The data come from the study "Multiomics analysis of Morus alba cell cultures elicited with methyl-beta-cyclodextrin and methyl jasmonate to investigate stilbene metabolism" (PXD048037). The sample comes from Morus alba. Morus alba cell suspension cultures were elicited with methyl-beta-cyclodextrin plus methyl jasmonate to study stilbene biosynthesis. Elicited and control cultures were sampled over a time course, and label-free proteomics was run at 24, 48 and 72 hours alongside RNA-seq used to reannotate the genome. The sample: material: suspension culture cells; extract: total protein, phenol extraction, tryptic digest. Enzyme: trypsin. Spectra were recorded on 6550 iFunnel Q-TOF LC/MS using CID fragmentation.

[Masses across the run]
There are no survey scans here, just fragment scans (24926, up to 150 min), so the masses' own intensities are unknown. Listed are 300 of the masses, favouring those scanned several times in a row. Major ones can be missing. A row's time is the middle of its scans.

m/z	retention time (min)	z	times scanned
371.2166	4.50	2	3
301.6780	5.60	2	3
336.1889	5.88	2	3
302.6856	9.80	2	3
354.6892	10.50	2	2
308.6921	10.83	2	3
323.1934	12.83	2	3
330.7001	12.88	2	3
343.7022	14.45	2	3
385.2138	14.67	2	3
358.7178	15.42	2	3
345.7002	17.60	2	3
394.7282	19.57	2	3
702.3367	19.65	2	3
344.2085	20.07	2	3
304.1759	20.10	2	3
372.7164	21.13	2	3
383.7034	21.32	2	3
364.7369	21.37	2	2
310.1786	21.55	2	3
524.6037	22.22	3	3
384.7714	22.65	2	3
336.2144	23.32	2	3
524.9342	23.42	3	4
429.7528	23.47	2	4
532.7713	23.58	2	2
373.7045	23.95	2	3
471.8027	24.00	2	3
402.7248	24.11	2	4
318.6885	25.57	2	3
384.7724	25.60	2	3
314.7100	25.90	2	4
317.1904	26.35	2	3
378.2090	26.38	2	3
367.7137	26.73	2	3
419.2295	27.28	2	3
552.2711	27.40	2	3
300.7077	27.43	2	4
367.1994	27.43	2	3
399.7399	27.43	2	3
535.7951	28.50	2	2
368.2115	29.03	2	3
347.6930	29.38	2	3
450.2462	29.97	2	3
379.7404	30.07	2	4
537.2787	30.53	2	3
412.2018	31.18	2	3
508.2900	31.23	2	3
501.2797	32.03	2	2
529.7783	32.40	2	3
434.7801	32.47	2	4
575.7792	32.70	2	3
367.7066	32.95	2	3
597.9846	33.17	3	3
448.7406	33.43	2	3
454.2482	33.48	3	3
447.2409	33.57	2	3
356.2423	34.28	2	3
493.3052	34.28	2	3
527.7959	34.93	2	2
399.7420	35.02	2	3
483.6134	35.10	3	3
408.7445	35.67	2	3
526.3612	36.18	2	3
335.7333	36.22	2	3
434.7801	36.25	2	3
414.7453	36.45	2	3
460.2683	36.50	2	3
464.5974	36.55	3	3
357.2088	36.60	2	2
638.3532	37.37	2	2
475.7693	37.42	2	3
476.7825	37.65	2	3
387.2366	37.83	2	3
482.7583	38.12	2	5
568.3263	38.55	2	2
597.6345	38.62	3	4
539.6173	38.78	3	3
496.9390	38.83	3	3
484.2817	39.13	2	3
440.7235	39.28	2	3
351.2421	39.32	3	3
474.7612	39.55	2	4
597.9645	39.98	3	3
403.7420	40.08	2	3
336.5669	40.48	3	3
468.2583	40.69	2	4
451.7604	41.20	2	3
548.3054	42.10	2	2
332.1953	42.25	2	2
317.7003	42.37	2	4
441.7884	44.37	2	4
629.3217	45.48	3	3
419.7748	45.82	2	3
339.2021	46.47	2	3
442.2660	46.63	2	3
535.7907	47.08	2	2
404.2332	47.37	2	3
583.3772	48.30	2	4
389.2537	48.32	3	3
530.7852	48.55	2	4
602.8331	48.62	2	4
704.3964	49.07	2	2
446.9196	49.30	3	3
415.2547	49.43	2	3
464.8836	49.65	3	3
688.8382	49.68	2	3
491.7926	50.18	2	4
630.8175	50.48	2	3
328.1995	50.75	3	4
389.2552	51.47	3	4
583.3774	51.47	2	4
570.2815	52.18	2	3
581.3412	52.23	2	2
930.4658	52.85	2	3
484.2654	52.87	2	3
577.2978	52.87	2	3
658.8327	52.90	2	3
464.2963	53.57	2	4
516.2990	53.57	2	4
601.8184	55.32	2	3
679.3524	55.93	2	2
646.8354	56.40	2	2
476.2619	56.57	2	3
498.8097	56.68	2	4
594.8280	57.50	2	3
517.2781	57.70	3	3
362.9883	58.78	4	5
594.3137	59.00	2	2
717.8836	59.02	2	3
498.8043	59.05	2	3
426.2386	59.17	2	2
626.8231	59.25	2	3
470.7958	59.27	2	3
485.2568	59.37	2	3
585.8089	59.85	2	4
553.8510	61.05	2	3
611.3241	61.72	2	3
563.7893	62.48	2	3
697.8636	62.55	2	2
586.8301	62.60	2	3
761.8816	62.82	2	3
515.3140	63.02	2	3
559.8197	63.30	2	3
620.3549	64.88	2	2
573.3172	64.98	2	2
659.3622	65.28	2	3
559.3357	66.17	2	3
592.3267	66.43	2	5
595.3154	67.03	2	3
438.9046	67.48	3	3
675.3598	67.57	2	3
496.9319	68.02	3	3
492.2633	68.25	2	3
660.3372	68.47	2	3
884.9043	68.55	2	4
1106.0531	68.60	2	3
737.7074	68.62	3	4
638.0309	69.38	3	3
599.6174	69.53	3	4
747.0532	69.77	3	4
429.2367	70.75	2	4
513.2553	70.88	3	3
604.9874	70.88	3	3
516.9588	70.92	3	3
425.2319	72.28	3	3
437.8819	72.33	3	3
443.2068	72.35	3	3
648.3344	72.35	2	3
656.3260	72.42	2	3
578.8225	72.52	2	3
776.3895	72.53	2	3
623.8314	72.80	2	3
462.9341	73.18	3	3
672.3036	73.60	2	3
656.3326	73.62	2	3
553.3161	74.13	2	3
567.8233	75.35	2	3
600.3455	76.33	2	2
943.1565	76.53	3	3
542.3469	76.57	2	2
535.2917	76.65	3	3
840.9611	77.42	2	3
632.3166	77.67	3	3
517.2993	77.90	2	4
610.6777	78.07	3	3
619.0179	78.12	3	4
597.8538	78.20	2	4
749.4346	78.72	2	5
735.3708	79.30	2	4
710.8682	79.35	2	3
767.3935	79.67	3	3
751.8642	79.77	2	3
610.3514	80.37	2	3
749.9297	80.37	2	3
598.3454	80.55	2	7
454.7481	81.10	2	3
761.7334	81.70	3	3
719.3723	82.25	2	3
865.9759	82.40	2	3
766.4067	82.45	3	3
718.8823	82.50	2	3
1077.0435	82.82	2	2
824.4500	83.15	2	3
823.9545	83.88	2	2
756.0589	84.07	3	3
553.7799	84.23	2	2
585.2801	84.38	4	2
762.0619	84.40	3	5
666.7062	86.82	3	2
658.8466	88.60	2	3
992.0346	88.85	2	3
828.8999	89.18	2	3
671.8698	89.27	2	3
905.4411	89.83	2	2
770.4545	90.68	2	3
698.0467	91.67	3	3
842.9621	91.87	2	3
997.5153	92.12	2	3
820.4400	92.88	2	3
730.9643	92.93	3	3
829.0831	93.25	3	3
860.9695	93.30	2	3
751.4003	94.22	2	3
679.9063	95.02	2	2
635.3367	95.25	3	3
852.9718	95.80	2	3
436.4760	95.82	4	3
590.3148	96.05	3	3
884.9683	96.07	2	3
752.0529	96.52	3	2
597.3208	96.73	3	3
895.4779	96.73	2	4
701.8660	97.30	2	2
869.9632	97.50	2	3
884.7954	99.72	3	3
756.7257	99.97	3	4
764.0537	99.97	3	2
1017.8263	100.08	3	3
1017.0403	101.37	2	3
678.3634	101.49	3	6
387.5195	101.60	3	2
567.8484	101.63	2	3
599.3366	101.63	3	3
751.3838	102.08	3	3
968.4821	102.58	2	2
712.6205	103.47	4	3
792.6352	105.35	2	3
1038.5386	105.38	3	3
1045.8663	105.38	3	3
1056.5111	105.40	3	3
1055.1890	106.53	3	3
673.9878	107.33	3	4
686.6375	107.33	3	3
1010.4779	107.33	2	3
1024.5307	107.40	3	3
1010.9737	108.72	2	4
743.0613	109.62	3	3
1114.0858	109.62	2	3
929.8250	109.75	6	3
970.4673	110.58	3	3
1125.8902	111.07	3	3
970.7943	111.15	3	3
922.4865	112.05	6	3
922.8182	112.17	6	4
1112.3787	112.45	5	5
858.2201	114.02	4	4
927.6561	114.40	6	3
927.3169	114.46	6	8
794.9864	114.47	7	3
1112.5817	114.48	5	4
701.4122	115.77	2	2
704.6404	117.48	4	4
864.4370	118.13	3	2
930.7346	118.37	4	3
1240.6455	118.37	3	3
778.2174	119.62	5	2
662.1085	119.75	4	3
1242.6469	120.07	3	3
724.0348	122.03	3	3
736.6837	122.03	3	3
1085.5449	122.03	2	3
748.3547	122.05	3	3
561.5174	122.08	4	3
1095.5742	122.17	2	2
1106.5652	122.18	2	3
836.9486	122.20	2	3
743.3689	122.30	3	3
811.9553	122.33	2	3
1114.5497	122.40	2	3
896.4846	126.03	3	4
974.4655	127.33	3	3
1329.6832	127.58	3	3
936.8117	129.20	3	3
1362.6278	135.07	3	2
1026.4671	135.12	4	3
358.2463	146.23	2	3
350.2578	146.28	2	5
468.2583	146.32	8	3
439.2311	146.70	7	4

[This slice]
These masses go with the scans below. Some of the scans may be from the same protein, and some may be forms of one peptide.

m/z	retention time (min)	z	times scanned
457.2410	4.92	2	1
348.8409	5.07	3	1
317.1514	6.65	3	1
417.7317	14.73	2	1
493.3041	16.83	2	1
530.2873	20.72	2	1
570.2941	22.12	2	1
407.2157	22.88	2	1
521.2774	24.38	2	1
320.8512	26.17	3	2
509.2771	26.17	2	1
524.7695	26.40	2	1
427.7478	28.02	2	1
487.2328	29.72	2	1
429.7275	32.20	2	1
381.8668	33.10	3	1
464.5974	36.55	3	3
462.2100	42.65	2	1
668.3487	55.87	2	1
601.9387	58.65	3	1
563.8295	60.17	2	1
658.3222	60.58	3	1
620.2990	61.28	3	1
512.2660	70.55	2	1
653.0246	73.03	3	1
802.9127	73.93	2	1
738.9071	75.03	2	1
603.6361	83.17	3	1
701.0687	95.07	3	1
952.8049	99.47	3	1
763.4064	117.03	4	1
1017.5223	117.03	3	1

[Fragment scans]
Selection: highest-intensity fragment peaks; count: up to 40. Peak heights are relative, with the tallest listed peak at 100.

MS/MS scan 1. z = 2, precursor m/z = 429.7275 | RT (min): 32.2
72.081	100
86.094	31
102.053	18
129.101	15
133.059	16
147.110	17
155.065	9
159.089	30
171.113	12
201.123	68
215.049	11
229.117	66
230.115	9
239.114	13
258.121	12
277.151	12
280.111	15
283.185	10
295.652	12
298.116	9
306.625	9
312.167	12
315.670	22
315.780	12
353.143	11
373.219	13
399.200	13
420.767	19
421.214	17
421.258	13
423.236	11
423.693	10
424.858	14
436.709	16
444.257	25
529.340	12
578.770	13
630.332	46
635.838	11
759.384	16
Fragment matches:
373.219	y3
444.257	y4
630.332	y5
315.670	y5²⁺
759.384	y6
229.117	b2
201.123	a2
421.214	parent-NH3²⁺
258.121	int WA
72.081	imm. V
159.089	imm. W
Suggested sequence: VEWATPR
Match probability: 0.90
Not ruled out: none in contention
Source protein: Eukaryotic translation initiation factor 3 subunit G (L484_010880, W9R6V2, Morus notabilis)

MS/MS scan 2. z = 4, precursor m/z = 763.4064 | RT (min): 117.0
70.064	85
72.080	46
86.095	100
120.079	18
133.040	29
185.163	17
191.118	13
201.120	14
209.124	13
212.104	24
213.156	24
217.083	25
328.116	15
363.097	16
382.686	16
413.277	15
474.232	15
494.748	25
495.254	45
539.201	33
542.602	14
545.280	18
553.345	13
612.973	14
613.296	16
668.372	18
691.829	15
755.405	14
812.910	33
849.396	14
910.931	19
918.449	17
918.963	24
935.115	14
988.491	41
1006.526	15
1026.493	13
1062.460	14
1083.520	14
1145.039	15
Fragment matches:
988.491	y8
494.748	y8²⁺
812.910	y14²⁺
918.449	y16²⁺
1026.493	y18²⁺
213.156	b2
413.277	b4
668.372	b6-H2O
755.405	b7-H2O
185.163	a2
212.104	int PN
217.083	int TD
70.064	imm. P
72.080	imm. V
86.095	imm. L/I
Suggested sequence: VLLSIC[Carbamidomethyl]SLLTDPNPDDPLVPEIAHMYK
Match probability: 0.60
Not ruled out: none in contention
Source protein: Ubiquitin-conjugating enzyme E2 10 (L484_011471, W9RDV8, Morus notabilis), if the peptide is right

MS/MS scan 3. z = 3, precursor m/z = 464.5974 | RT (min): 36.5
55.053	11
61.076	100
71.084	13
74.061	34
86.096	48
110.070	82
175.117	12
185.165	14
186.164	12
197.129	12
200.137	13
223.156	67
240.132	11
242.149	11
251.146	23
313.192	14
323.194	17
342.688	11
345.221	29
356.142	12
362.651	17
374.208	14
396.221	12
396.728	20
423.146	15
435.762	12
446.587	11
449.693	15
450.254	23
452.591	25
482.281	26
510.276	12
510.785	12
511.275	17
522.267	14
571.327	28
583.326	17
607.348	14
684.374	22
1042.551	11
Fragment matches:
175.117	y1
345.221	y3
482.281	y4
583.326	y5
684.374	y6
342.688	y6²⁺
1042.551	y10
571.327	y11²⁺
251.146	b2
607.348	b6
396.221	b8-H2O²⁺
223.156	a2
86.096	imm. L/I
110.070	imm. H
Suggested sequence: HLVGSLTTTHGLR
Match probability: 0.99
Not ruled out: none in contention
Source protein: 6,7-dimethyl-8-ribityllumazine synthase, chloroplastic (L484_013818, W9SAX0, Morus notabilis)

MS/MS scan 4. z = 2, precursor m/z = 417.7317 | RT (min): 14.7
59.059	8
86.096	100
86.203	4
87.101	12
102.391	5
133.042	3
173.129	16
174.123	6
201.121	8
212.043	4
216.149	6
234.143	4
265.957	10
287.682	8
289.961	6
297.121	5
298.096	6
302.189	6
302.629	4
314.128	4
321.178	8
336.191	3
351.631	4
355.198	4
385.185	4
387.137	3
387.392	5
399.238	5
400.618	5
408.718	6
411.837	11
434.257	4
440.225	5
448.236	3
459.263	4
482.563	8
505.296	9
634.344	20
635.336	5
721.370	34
Fragment matches:
234.143	y2
321.178	y3
434.257	y4
505.296	y5
634.344	y6
721.370	y7
201.121	b2
173.129	a2
86.096	imm. L/I
Suggested sequence: ISEAISSK
Match probability: 0.99
Not ruled out: none in contention
Source protein: Putative oxidoreductase (L484_027144, W9S144, Morus notabilis)

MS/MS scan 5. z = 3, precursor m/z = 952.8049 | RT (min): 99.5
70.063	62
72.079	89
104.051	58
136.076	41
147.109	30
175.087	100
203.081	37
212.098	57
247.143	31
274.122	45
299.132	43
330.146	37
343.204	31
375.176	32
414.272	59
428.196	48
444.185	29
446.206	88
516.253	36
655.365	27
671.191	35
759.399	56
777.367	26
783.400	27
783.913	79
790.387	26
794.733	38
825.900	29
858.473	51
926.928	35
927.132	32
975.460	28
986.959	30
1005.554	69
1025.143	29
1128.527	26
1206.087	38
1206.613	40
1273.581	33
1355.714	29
Fragment matches:
414.272	y4
759.399	y7
858.473	y8
1005.554	y9
783.400	y14²⁺
444.185	b5-H2O
1273.581	b12-H2O
299.132	int PNS
70.063	imm. P
72.079	imm. V
104.051	imm. M
136.076	imm. Y
Suggested sequence: AM[Oxidation]AATPADVK[Carbamyl]EFPNSYVFVVDMPGLK
Match probability: 0.40
Not ruled out: none in contention
Source protein: SHSP domain-containing protein (L484_003777, W9QZZ7, Morus notabilis), if the peptide is right

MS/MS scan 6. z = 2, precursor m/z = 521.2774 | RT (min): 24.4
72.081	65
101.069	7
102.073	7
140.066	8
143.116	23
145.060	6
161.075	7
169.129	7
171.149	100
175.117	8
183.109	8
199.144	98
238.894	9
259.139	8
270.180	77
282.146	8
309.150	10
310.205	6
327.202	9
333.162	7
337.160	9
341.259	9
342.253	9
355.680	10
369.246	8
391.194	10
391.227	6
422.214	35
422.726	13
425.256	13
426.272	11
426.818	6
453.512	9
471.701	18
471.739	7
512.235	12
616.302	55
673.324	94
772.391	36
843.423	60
Fragment matches: nothing assigned
Suggested sequence: none found

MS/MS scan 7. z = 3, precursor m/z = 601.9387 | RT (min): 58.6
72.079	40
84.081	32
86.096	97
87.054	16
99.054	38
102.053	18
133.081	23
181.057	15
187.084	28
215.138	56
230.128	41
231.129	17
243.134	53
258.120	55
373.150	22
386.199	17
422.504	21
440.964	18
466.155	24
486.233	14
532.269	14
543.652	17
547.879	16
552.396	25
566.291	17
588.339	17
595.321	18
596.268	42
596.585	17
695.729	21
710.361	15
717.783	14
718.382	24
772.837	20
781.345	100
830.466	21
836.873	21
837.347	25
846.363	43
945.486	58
Fragment matches: nothing assigned
Suggested sequence: none found

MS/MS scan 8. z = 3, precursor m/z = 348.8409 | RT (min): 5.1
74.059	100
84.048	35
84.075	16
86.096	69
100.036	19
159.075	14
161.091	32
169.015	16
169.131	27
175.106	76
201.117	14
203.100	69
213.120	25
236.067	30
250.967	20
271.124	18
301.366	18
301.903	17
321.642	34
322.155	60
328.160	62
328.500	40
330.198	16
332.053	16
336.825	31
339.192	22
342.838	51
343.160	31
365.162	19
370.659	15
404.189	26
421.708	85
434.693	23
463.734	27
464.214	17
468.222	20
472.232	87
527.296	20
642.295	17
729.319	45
Fragment matches:
271.124	y4²⁺
729.319	y6
365.162	y6²⁺
421.708	y7²⁺
472.232	y8²⁺
203.100	b2
74.059	a1
175.106	a2
343.160	parent-NH3³⁺
86.096	imm. L/I
Suggested sequence: TTLSTDHNR
Match probability: 0.99
Not ruled out: none in contention
Source protein: phosphoenolpyruvate carboxykinase (ATP) (L484_025529, W9RZL3, Morus notabilis)

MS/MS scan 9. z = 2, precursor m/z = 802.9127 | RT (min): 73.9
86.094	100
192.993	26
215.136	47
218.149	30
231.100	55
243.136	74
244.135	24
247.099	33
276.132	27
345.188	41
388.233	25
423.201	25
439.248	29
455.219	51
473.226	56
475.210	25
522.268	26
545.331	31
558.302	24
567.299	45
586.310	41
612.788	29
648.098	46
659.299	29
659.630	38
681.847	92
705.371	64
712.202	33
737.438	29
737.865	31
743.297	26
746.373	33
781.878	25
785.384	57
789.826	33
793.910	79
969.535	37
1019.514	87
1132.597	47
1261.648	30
Fragment matches:
545.331	y5
705.371	y6
1019.514	y9
1132.597	y10
1261.648	y11
681.847	y12²⁺
746.373	y13²⁺
243.136	b2
473.226	b4
586.310	b5
558.302	y10-NH3²⁺
737.865	y13-NH3²⁺
455.219	b4-H2O
215.136	a2
793.910	parent-H2O²⁺
231.100	int ET
86.094	imm. L/I
Suggested sequence: IETELSNIC[Carbamidomethyl]DGILK
Match probability: 0.99
Not ruled out: none in contention
Source protein: a variant or close relative of 14-3-3 protein 4 (L484_008661, W9RXJ7, Morus notabilis)

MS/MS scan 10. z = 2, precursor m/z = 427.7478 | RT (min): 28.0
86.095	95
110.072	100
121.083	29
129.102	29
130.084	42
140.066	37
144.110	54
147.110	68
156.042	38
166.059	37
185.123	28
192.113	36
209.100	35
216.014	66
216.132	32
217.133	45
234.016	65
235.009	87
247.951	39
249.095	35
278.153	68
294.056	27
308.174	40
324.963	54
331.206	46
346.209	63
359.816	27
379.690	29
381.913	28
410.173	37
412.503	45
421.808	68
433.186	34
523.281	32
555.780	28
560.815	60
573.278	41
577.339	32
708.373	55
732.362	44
Fragment matches:
147.110	y1
278.153	y2
209.100	b2
308.174	b3
577.339	b6
708.373	b7
129.102	y1-H2O
130.084	y1-NH3
86.095	imm. L/I
110.072	imm. H
Suggested sequence: HAVVGLMK
Match probability: 0.95
Not ruled out: none in contention
Source protein: Momilactone A synthase (L484_018863, W9S0C3, Morus notabilis)

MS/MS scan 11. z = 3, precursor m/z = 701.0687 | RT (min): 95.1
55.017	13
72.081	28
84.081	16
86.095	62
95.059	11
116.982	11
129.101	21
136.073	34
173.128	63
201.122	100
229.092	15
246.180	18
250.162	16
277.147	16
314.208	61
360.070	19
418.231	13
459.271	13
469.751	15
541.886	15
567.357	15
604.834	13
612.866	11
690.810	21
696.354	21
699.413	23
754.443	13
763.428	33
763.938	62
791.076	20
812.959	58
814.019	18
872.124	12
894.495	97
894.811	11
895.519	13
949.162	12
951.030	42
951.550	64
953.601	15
Fragment matches:
246.180	y2
953.601	y9
612.866	y11²⁺
763.428	y14²⁺
812.959	y15²⁺
894.495	y16²⁺
951.030	y17²⁺
201.122	b2
314.208	b3
129.101	y1-H2O
173.128	a2
72.081	imm. V
84.081	imm. K-NH3
86.095	imm. L/I
136.073	imm. Y
Suggested sequence: SLLYVETADRPGLLVDLVK
Match probability: 0.90
Not ruled out: none in contention
Source protein: ACT domain-containing protein ACR (L484_001356, W9SNX2, Morus notabilis)

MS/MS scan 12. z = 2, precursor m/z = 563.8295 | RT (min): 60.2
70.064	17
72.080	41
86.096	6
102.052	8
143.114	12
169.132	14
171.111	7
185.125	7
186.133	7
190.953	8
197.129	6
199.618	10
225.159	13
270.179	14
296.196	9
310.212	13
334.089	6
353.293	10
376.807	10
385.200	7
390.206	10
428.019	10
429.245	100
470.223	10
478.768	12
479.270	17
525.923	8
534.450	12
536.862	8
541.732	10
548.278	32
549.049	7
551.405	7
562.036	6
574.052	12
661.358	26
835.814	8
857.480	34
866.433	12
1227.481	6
Fragment matches:
390.206	y4
548.278	y6
661.358	y7
857.480	y9
429.245	y9²⁺
478.768	y10²⁺
171.111	b2
270.179	b3
143.114	a2
169.132	int VP-CO
197.129	int VP
296.196	int VPV
310.212	int LVP
70.064	imm. P
72.080	imm. V
86.096	imm. L/I
Suggested sequence: GLVPVLSAGSAR
Match probability: 0.90
Not ruled out: none in contention
Source protein: Pyruvate kinase (L484_002343, W9RZ26, Morus notabilis)

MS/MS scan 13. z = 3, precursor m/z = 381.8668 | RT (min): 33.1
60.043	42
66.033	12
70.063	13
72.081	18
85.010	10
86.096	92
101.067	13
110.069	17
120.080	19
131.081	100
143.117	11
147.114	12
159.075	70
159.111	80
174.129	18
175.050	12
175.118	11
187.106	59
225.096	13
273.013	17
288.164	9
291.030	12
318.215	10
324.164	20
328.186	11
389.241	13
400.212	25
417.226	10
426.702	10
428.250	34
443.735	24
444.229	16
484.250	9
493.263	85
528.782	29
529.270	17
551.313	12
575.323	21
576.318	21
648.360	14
Fragment matches:
175.118	y1
575.323	y4
288.164	y4²⁺
400.212	y6²⁺
443.735	y7²⁺
493.263	y8²⁺
528.782	y9²⁺
159.075	b2
444.229	y3-H2O
484.250	y8-H2O²⁺
60.043	a1
131.081	a2
159.111	int VS-CO
187.106	int VS
225.096	int SH
324.164	int VSH
72.081	imm. V
86.096	imm. L/I
110.069	imm. H
Suggested sequence: SAVSHSITWR
Match probability: 0.98
Not ruled out: none in contention
Source protein: 5'-nucleotidase surE (L484_004451, W9QLZ8, Morus notabilis)

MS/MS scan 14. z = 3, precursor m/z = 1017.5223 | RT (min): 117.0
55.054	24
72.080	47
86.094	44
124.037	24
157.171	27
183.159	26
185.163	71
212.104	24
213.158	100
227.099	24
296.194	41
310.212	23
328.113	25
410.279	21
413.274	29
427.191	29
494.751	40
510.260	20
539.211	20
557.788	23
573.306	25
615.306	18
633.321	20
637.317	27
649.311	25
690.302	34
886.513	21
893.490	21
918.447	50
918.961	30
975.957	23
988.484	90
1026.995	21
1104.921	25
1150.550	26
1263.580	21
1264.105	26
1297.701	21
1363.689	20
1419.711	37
Fragment matches:
649.311	y5
988.484	y8
494.751	y8²⁺
1297.701	y11
918.447	y16²⁺
975.957	y17²⁺
1419.711	y25²⁺
213.158	b2
413.274	b4
886.513	b8
185.163	a2
212.104	int PN
310.212	int PLV
328.113	int PDD
539.211	int PNPDD
637.317	int PDDPLV
72.080	imm. V
86.094	imm. L/I
Suggested sequence: VLLSIC[Carbamidomethyl]SLLTDPNPDDPLVPEIAHMYK
Match probability: 0.90
Not ruled out: none in contention
Source protein: Ubiquitin-conjugating enzyme E2 10 (L484_011471, W9RDV8, Morus notabilis)

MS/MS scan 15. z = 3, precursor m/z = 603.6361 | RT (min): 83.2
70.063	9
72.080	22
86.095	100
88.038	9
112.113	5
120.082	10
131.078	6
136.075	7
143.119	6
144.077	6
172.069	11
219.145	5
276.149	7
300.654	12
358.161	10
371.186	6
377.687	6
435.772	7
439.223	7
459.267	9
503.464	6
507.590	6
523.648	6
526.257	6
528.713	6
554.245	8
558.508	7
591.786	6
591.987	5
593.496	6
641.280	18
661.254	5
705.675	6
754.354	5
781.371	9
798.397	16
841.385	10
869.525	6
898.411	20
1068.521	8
Fragment matches:
439.223	y3
554.245	y4
641.280	y5
754.354	y6
377.687	y6²⁺
841.385	y7
898.411	y8
1068.521	y10
172.069	b2
798.397	b8
526.257	y10-NH3²⁺
781.371	b8-NH3
144.077	a2
358.161	int VEE
72.080	imm. V
86.095	imm. L/I
88.038	imm. D
136.075	imm. Y
Suggested sequence: NGVEEVLGLGSLSDYEK
Match probability: 0.99
Not ruled out: none in contention
Source protein: Malate dehydrogenase (L484_018688, W9S9W9, Morus notabilis)

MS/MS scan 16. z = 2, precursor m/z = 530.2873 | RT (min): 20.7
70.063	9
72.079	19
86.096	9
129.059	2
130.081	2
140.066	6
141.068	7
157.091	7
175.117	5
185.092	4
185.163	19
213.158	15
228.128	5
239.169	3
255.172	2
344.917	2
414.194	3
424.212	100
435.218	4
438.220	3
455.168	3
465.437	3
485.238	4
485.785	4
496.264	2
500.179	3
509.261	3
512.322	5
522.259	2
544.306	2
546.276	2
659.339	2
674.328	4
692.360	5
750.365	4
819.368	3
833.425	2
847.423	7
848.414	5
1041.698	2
Fragment matches:
750.365	y8
847.423	y9
424.212	y9²⁺
213.158	b2
185.163	a2
185.092	int PS
485.238	int PSASAA
70.063	imm. P
72.079	imm. V
86.096	imm. L/I
Suggested sequence: LVPSASAAESK
Match probability: 0.60
Not ruled out: none in contention
Source protein: a variant or close relative of 14-3-3 protein 4 (L484_008661, W9RXJ7, Morus notabilis), if the peptide is right

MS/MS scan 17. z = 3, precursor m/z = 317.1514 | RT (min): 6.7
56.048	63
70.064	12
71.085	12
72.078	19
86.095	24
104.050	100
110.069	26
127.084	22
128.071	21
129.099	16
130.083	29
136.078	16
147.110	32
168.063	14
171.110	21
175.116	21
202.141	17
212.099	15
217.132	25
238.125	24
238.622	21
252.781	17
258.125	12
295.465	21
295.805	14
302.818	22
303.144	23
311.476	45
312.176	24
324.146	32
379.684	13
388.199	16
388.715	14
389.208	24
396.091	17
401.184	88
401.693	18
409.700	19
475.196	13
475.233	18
Fragment matches:
175.116	y1
312.176	y2
475.233	y3
238.125	y3²⁺
324.146	y5²⁺
409.700	y6²⁺
303.144	b2
475.196	b4
401.184	y6-NH3²⁺
311.476	parent-NH3³⁺
104.050	imm. M
110.069	imm. H
136.078	imm. Y
Suggested sequence: MK[Carbamyl]GDYHR
Match probability: 0.60
Not ruled out: [Carbamyl]-MKGDYHR (0.25)
Source protein: 14-3-3 protein 4 (L484_008661, W9RXJ7, Morus notabilis), if the peptide is right

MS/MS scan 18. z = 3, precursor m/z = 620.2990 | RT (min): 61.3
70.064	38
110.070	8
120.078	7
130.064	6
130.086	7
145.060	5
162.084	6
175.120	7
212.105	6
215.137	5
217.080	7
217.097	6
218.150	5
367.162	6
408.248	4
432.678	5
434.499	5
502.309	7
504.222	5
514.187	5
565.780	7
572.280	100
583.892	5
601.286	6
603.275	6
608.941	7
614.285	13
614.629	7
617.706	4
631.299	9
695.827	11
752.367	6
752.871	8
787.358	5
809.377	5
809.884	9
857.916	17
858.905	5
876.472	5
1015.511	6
Fragment matches:
175.120	y1
565.780	y9²⁺
631.299	y10²⁺
695.827	y11²⁺
752.367	y12²⁺
809.377	y13²⁺
857.916	y14²⁺
572.280	y14³⁺
601.286	y15³⁺
145.060	b2
614.285	parent-H2O³⁺
614.629	parent-NH3³⁺
70.064	imm. P
110.070	imm. H
120.078	imm. F
752.871	y12²⁺ iso1
809.884	y13²⁺ iso1
Suggested sequence: GSPNIEMDEHTFLVNR
Match probability: 0.90
Not ruled out: none in contention
Source protein: phosphoenolpyruvate carboxykinase (ATP) (L484_025529, W9RZL3, Morus notabilis)

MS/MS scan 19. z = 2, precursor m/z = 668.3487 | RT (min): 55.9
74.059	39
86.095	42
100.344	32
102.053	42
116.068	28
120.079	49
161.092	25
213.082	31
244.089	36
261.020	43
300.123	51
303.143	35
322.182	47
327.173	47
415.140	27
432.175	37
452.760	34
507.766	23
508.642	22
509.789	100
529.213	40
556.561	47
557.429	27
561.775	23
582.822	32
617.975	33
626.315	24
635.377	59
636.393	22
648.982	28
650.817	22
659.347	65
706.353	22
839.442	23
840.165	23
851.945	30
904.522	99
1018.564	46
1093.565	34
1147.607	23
Fragment matches:
322.182	y2
635.377	y5
904.522	y8
452.760	y8²⁺
1018.564	y9
509.789	y9²⁺
1147.607	y10
432.175	b4
300.123	b3-H2O
415.140	b4-NH3
161.092	a2
659.347	parent-H2O²⁺
74.059	imm. T
86.095	imm. L/I
120.079	imm. F
Suggested sequence: STENPTATIVFR
Match probability: 0.90
Not ruled out: none in contention
Source protein: Subtilisin-like protease (L484_008170, W9SXT6, Morus notabilis)

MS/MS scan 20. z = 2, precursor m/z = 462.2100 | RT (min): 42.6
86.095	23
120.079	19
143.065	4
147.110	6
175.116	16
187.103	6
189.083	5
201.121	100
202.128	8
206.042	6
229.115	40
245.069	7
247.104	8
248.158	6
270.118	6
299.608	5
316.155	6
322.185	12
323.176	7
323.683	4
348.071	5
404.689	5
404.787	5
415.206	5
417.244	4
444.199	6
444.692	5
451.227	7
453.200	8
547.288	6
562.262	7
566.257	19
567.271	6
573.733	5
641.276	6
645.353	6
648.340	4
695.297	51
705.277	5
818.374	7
Fragment matches:
175.116	y1
322.185	y2
451.227	y3
566.257	y4
695.297	y5
404.689	y6²⁺
229.115	b2
201.121	a2
453.200	parent-H2O²⁺
86.095	imm. L/I
120.079	imm. F
Suggested sequence: DLEDEFR
Match probability: 0.99
Not ruled out: none in contention
Source protein: Serine/arginine-rich splicing factor 7 (L484_027802, W9RD44, Morus notabilis)

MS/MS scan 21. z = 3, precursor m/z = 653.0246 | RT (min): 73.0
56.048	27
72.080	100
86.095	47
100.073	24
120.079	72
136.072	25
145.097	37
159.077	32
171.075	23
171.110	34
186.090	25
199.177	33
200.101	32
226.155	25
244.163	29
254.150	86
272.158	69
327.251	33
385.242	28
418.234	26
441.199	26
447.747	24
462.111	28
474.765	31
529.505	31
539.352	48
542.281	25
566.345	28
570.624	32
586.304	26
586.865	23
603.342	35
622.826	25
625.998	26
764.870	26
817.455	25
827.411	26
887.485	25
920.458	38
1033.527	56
Fragment matches:
603.342	y6
887.485	y9
622.826	y13²⁺
72.080	imm. V
86.095	imm. L/I
Suggested sequence: LSLVAASAAQSAANVVQAGTK
Match probability: 0.60
Not ruled out: none in contention
Source protein: ADP-ribosylation factor GTPase-activating protein AGD7 (L484_021321, W9SIL7, Morus notabilis), if the peptide is right

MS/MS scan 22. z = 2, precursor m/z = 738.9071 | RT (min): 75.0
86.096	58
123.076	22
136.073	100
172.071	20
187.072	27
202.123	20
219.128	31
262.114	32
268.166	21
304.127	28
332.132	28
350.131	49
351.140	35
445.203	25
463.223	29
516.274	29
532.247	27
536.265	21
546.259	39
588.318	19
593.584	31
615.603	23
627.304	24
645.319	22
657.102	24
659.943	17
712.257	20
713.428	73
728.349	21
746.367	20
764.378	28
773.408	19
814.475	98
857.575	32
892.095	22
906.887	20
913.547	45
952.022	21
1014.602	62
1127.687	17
Fragment matches:
713.428	y7
814.475	y8
913.547	y9
1014.602	y10
1127.687	y11
187.072	b2
350.131	b3
463.223	b4
764.378	b7
445.203	b4-H2O
546.259	b5-H2O
645.319	b6-H2O
746.367	b7-H2O
268.166	int PLG
86.096	imm. L/I
Suggested sequence: EGYITVTPLGAISR
Match probability: 0.90
Not ruled out: none in contention
Source protein: 5'-nucleotidase surE (L484_004451, W9QLZ8, Morus notabilis)

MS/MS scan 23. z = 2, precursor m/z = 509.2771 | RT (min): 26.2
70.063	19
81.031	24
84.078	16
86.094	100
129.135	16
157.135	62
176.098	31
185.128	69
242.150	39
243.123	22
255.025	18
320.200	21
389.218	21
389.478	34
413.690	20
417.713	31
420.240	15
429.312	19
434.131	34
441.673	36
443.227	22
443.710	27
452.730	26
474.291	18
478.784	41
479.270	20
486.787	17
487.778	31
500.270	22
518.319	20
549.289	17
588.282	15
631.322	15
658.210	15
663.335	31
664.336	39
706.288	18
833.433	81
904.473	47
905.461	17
Fragment matches:
420.240	y4
549.289	y5
663.335	y6
833.433	y8
904.473	y9
185.128	b2
242.150	b3
157.135	a2
500.270	parent-H2O²⁺
86.094	imm. L/I
Suggested sequence: LAGINETTAK
Match probability: 0.90
Not ruled out: none in contention
Source protein: Malic enzyme (L484_006551, W9SLQ6, Morus notabilis)

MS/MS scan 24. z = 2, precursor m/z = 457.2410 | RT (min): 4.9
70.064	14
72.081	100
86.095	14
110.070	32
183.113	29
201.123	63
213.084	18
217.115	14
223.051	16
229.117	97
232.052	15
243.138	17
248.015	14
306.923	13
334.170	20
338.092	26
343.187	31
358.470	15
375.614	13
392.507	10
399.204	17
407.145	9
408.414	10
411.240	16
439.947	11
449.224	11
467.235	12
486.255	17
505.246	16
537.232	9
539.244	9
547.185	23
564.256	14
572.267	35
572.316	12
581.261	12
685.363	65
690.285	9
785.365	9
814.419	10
Fragment matches:
685.363	y6
343.187	y6²⁺
814.419	y7
229.117	b2
217.115	y2-NH3
467.235	y4-H2O
201.123	a2
72.081	imm. V
86.095	imm. L/I
110.070	imm. H
Suggested sequence: VELSHNSK
Match probability: 0.70
Not ruled out: none in contention
Source protein: Serine/arginine-rich splicing factor 7 (L484_027802, W9RD44, Morus notabilis), if the peptide is right

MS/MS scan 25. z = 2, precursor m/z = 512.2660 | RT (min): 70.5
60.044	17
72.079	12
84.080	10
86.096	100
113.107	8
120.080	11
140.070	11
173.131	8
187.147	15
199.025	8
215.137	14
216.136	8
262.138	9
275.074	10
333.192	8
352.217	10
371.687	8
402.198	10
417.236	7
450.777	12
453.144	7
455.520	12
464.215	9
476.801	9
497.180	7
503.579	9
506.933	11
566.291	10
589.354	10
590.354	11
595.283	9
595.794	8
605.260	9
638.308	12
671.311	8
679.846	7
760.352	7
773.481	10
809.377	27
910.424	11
Fragment matches:
333.192	y2
595.283	y4
809.377	y6
910.424	y7
215.137	b2
72.079	imm. V
84.080	imm. K-NH3
86.096	imm. L/I
120.080	imm. F
Suggested sequence: LTVDFDWK
Match probability: 0.90
Not ruled out: none in contention
Source protein: Transmembrane emp24 domain-containing protein 10 (L484_015697, W9SPK8, Morus notabilis)

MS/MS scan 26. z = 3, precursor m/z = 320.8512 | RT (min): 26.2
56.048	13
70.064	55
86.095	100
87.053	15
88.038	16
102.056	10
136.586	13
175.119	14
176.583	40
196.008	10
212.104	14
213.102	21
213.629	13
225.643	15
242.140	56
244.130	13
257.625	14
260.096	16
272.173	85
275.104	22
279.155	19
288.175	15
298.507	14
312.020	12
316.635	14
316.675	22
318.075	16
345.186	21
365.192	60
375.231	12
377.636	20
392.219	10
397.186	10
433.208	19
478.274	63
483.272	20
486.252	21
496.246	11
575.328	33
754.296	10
Fragment matches:
175.119	y1
272.173	y2
483.272	y4
242.140	y4²⁺
365.192	b3
478.274	b4
575.328	b5
345.186	b6²⁺
212.104	int PN
70.064	imm. P
86.095	imm. L/I
Suggested sequence: NHLLPNPR
Match probability: 0.90
Not ruled out: none in contention
Source protein: Proteasome subunit beta (L484_017699, W9SWZ3, Morus notabilis)

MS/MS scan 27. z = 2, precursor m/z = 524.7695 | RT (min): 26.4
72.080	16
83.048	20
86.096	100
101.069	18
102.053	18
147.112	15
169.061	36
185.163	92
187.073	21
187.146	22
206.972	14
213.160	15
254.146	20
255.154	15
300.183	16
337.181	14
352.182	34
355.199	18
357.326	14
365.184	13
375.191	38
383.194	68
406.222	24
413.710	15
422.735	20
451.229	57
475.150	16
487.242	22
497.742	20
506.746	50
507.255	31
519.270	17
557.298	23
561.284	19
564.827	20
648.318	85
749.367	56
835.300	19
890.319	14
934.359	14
Fragment matches:
147.112	y1
561.284	y5
648.318	y6
749.367	y7
375.191	y7²⁺
187.073	b2
451.229	y9-H2O²⁺
169.061	b2-H2O
383.194	b4-H2O
86.096	imm. L/I
Suggested sequence: EGLTSDEGIK
Match probability: 0.90
Not ruled out: none in contention
Source protein: Proteasome subunit beta (L484_017699, W9SWZ3, Morus notabilis)

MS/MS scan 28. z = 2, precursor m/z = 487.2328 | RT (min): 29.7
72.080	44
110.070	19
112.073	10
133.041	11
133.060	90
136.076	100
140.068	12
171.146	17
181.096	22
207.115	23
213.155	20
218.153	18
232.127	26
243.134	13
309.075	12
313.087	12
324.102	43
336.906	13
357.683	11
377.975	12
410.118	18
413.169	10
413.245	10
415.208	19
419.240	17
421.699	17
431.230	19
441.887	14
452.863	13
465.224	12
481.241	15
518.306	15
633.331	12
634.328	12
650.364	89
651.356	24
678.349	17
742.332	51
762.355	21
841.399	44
Fragment matches: nothing assigned
Suggested sequence: no peptide assigned

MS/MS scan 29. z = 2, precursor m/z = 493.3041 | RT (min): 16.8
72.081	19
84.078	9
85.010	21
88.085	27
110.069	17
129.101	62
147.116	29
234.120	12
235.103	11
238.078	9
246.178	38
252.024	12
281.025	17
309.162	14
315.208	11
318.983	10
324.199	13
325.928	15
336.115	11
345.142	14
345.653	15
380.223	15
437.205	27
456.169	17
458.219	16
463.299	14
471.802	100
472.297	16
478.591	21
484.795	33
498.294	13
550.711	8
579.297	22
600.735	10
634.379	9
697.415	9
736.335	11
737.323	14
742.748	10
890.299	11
Fragment matches: nothing assigned
Suggested sequence: unassigned

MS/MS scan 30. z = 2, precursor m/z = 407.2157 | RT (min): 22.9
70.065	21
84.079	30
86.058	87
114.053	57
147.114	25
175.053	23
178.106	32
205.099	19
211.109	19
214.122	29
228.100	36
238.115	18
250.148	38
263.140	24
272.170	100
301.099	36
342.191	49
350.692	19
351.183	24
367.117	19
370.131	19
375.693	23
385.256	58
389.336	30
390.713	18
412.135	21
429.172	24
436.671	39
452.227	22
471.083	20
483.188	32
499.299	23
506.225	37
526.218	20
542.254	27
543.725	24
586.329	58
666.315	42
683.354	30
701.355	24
Fragment matches:
272.170	y2
385.256	y3
499.299	y4
586.329	y5
350.692	y6²⁺
114.053	b1
228.100	b2
429.172	b4
542.254	b5
683.354	y6-NH3
70.065	imm. P
Suggested sequence: [Acetyl]-ANSNLPR
Match probability: 0.99
Not ruled out: none in contention
Source protein: E2 ubiquitin-conjugating enzyme (L484_004811, W9RHZ4, Morus notabilis)

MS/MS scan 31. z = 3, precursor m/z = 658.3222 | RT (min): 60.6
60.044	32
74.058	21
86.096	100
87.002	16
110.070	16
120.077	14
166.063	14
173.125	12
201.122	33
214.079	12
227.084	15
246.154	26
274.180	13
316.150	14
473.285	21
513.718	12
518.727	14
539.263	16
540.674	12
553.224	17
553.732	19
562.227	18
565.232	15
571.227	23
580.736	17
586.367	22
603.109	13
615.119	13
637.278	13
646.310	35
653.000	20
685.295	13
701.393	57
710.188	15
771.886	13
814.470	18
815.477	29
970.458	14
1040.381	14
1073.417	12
Fragment matches:
246.154	y2
473.285	y4
586.367	y5
701.393	y6
814.470	y7
565.232	b4
571.227	b10-H2O²⁺
685.295	b12-H2O²⁺
316.150	int SID
60.044	imm. S
74.058	imm. T
86.096	imm. L/I
110.070	imm. H
Suggested sequence: YTHYMTSSTSIDLNLAR
Match probability: 0.90
Not ruled out: none in contention
Source protein: phosphoenolpyruvate carboxykinase (ATP) (L484_025529, W9RZL3, Morus notabilis)

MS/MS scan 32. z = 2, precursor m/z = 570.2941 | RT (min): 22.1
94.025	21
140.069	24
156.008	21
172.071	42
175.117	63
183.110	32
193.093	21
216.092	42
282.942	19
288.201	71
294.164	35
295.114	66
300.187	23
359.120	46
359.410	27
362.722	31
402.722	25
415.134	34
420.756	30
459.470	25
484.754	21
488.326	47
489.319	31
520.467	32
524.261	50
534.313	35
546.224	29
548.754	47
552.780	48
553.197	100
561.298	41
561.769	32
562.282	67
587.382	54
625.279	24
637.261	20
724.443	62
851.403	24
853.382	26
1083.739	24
Fragment matches:
175.117	y1
288.201	y2
488.326	y4
587.382	y5
724.443	y6
362.722	y6²⁺
484.754	y8²⁺
172.071	b2
553.197	b5
561.769	parent-NH3²⁺
300.187	int VTV
359.120	int NED
Suggested sequence: GNEDHVTVIR
Match probability: 0.99
Not ruled out: none in contention
Source protein: a variant or close relative of 14-3-3 protein 4 (L484_008661, W9RXJ7, Morus notabilis)

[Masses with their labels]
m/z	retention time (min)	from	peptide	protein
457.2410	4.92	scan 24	VELSHNSK (uncertain)	Serine/arginine-rich splicing factor 7 (W9RD44), if the peptide is right
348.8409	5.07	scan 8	TTLSTDHNR	phosphoenolpyruvate carboxykinase (ATP) (W9RZL3)
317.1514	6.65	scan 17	MK[Carbamyl]GDYHR (uncertain)	14-3-3 protein 4 (W9RXJ7), if the peptide is right
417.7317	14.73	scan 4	ISEAISSK	Putative oxidoreductase (W9S144)
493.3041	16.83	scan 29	unlabelled	-
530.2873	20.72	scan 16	LVPSASAAESK (uncertain)	a variant or close relative of 14-3-3 protein 4 (W9RXJ7), if the peptide is right
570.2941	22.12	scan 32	GNEDHVTVIR	a variant or close relative of 14-3-3 protein 4 (W9RXJ7)
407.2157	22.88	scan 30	[Acetyl]-ANSNLPR	E2 ubiquitin-conjugating enzyme (W9RHZ4)
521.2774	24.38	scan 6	unlabelled	-
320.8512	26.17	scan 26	NHLLPNPR	Proteasome subunit beta (W9SWZ3)
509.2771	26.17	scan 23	LAGINETTAK	Malic enzyme (W9SLQ6)
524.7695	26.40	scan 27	EGLTSDEGIK	Proteasome subunit beta (W9SWZ3)
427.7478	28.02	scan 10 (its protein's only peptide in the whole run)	HAVVGLMK	Momilactone A synthase (W9S0C3) (rests on one peptide)
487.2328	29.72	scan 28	unlabelled	-
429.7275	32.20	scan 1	VEWATPR	Eukaryotic translation initiation factor 3 subunit G (W9R6V2)
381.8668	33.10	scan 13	SAVSHSITWR	5'-nucleotidase surE (W9QLZ8)
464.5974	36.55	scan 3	HLVGSLTTTHGLR	6,7-dimethyl-8-ribityllumazine synthase, chloroplastic (W9SAX0)
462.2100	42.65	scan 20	DLEDEFR	Serine/arginine-rich splicing factor 7 (W9RD44)
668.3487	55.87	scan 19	STENPTATIVFR	Subtilisin-like protease (W9SXT6)
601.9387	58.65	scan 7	unlabelled	-
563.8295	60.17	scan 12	GLVPVLSAGSAR	Pyruvate kinase (W9RZ26)
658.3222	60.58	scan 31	YTHYMTSSTSIDLNLAR	phosphoenolpyruvate carboxykinase (ATP) (W9RZL3)
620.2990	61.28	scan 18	GSPNIEMDEHTFLVNR	phosphoenolpyruvate carboxykinase (ATP) (W9RZL3)
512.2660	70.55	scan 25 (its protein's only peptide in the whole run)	LTVDFDWK	Transmembrane emp24 domain-containing protein 10 (W9SPK8) (rests on one peptide)
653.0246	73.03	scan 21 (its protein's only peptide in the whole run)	LSLVAASAAQSAANVVQAGTK (uncertain)	ADP-ribosylation factor GTPase-activating protein AGD7 (W9SIL7), if the peptide is right (rests on one peptide)
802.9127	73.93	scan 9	IETELSNIC[Carbamidomethyl]DGILK	a variant or close relative of 14-3-3 protein 4 (W9RXJ7)
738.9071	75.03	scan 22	EGYITVTPLGAISR	5'-nucleotidase surE (W9QLZ8)
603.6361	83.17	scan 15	NGVEEVLGLGSLSDYEK	Malate dehydrogenase (W9S9W9)
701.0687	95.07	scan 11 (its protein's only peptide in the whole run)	SLLYVETADRPGLLVDLVK	ACT domain-containing protein ACR (W9SNX2) (rests on one peptide)
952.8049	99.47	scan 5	AM[Oxidation]AATPADVK[Carbamyl]EFPNSYVFVVDMPGLK (only a guess)	SHSP domain-containing protein (W9QZZ7), if the peptide is right
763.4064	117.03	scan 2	VLLSIC[Carbamidomethyl]SLLTDPNPDDPLVPEIAHMYK (uncertain)	Ubiquitin-conjugating enzyme E2 10 (W9RDV8), if the peptide is right
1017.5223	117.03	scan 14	VLLSIC[Carbamidomethyl]SLLTDPNPDDPLVPEIAHMYK	Ubiquitin-conjugating enzyme E2 10 (W9RDV8)

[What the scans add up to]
- Scans 8, 18 and 31: 3 peptides of phosphoenolpyruvate carboxykinase (ATP) (L484_025529, W9RZL3, Morus notabilis). These scans cover residues 207-222, 298-314 and 372-380 of its 667 residues.
- Scans 9 and 32: 2 peptides of 14-3-3 protein 4 (L484_008661, W9RXJ7, Morus notabilis) or of its close relatives. Scans 16 and 17 may belong here too.
- Scans 13 and 22: 2 peptides of 5'-nucleotidase surE (L484_004451, W9QLZ8, Morus notabilis). These scans cover residues 52-61 and 272-285 of its 310 residues.
- Scans 26 and 27: 2 peptides of Proteasome subunit beta (L484_017699, W9SWZ3, Morus notabilis). These scans cover residues 183-192 and 227-234 of its 273 residues.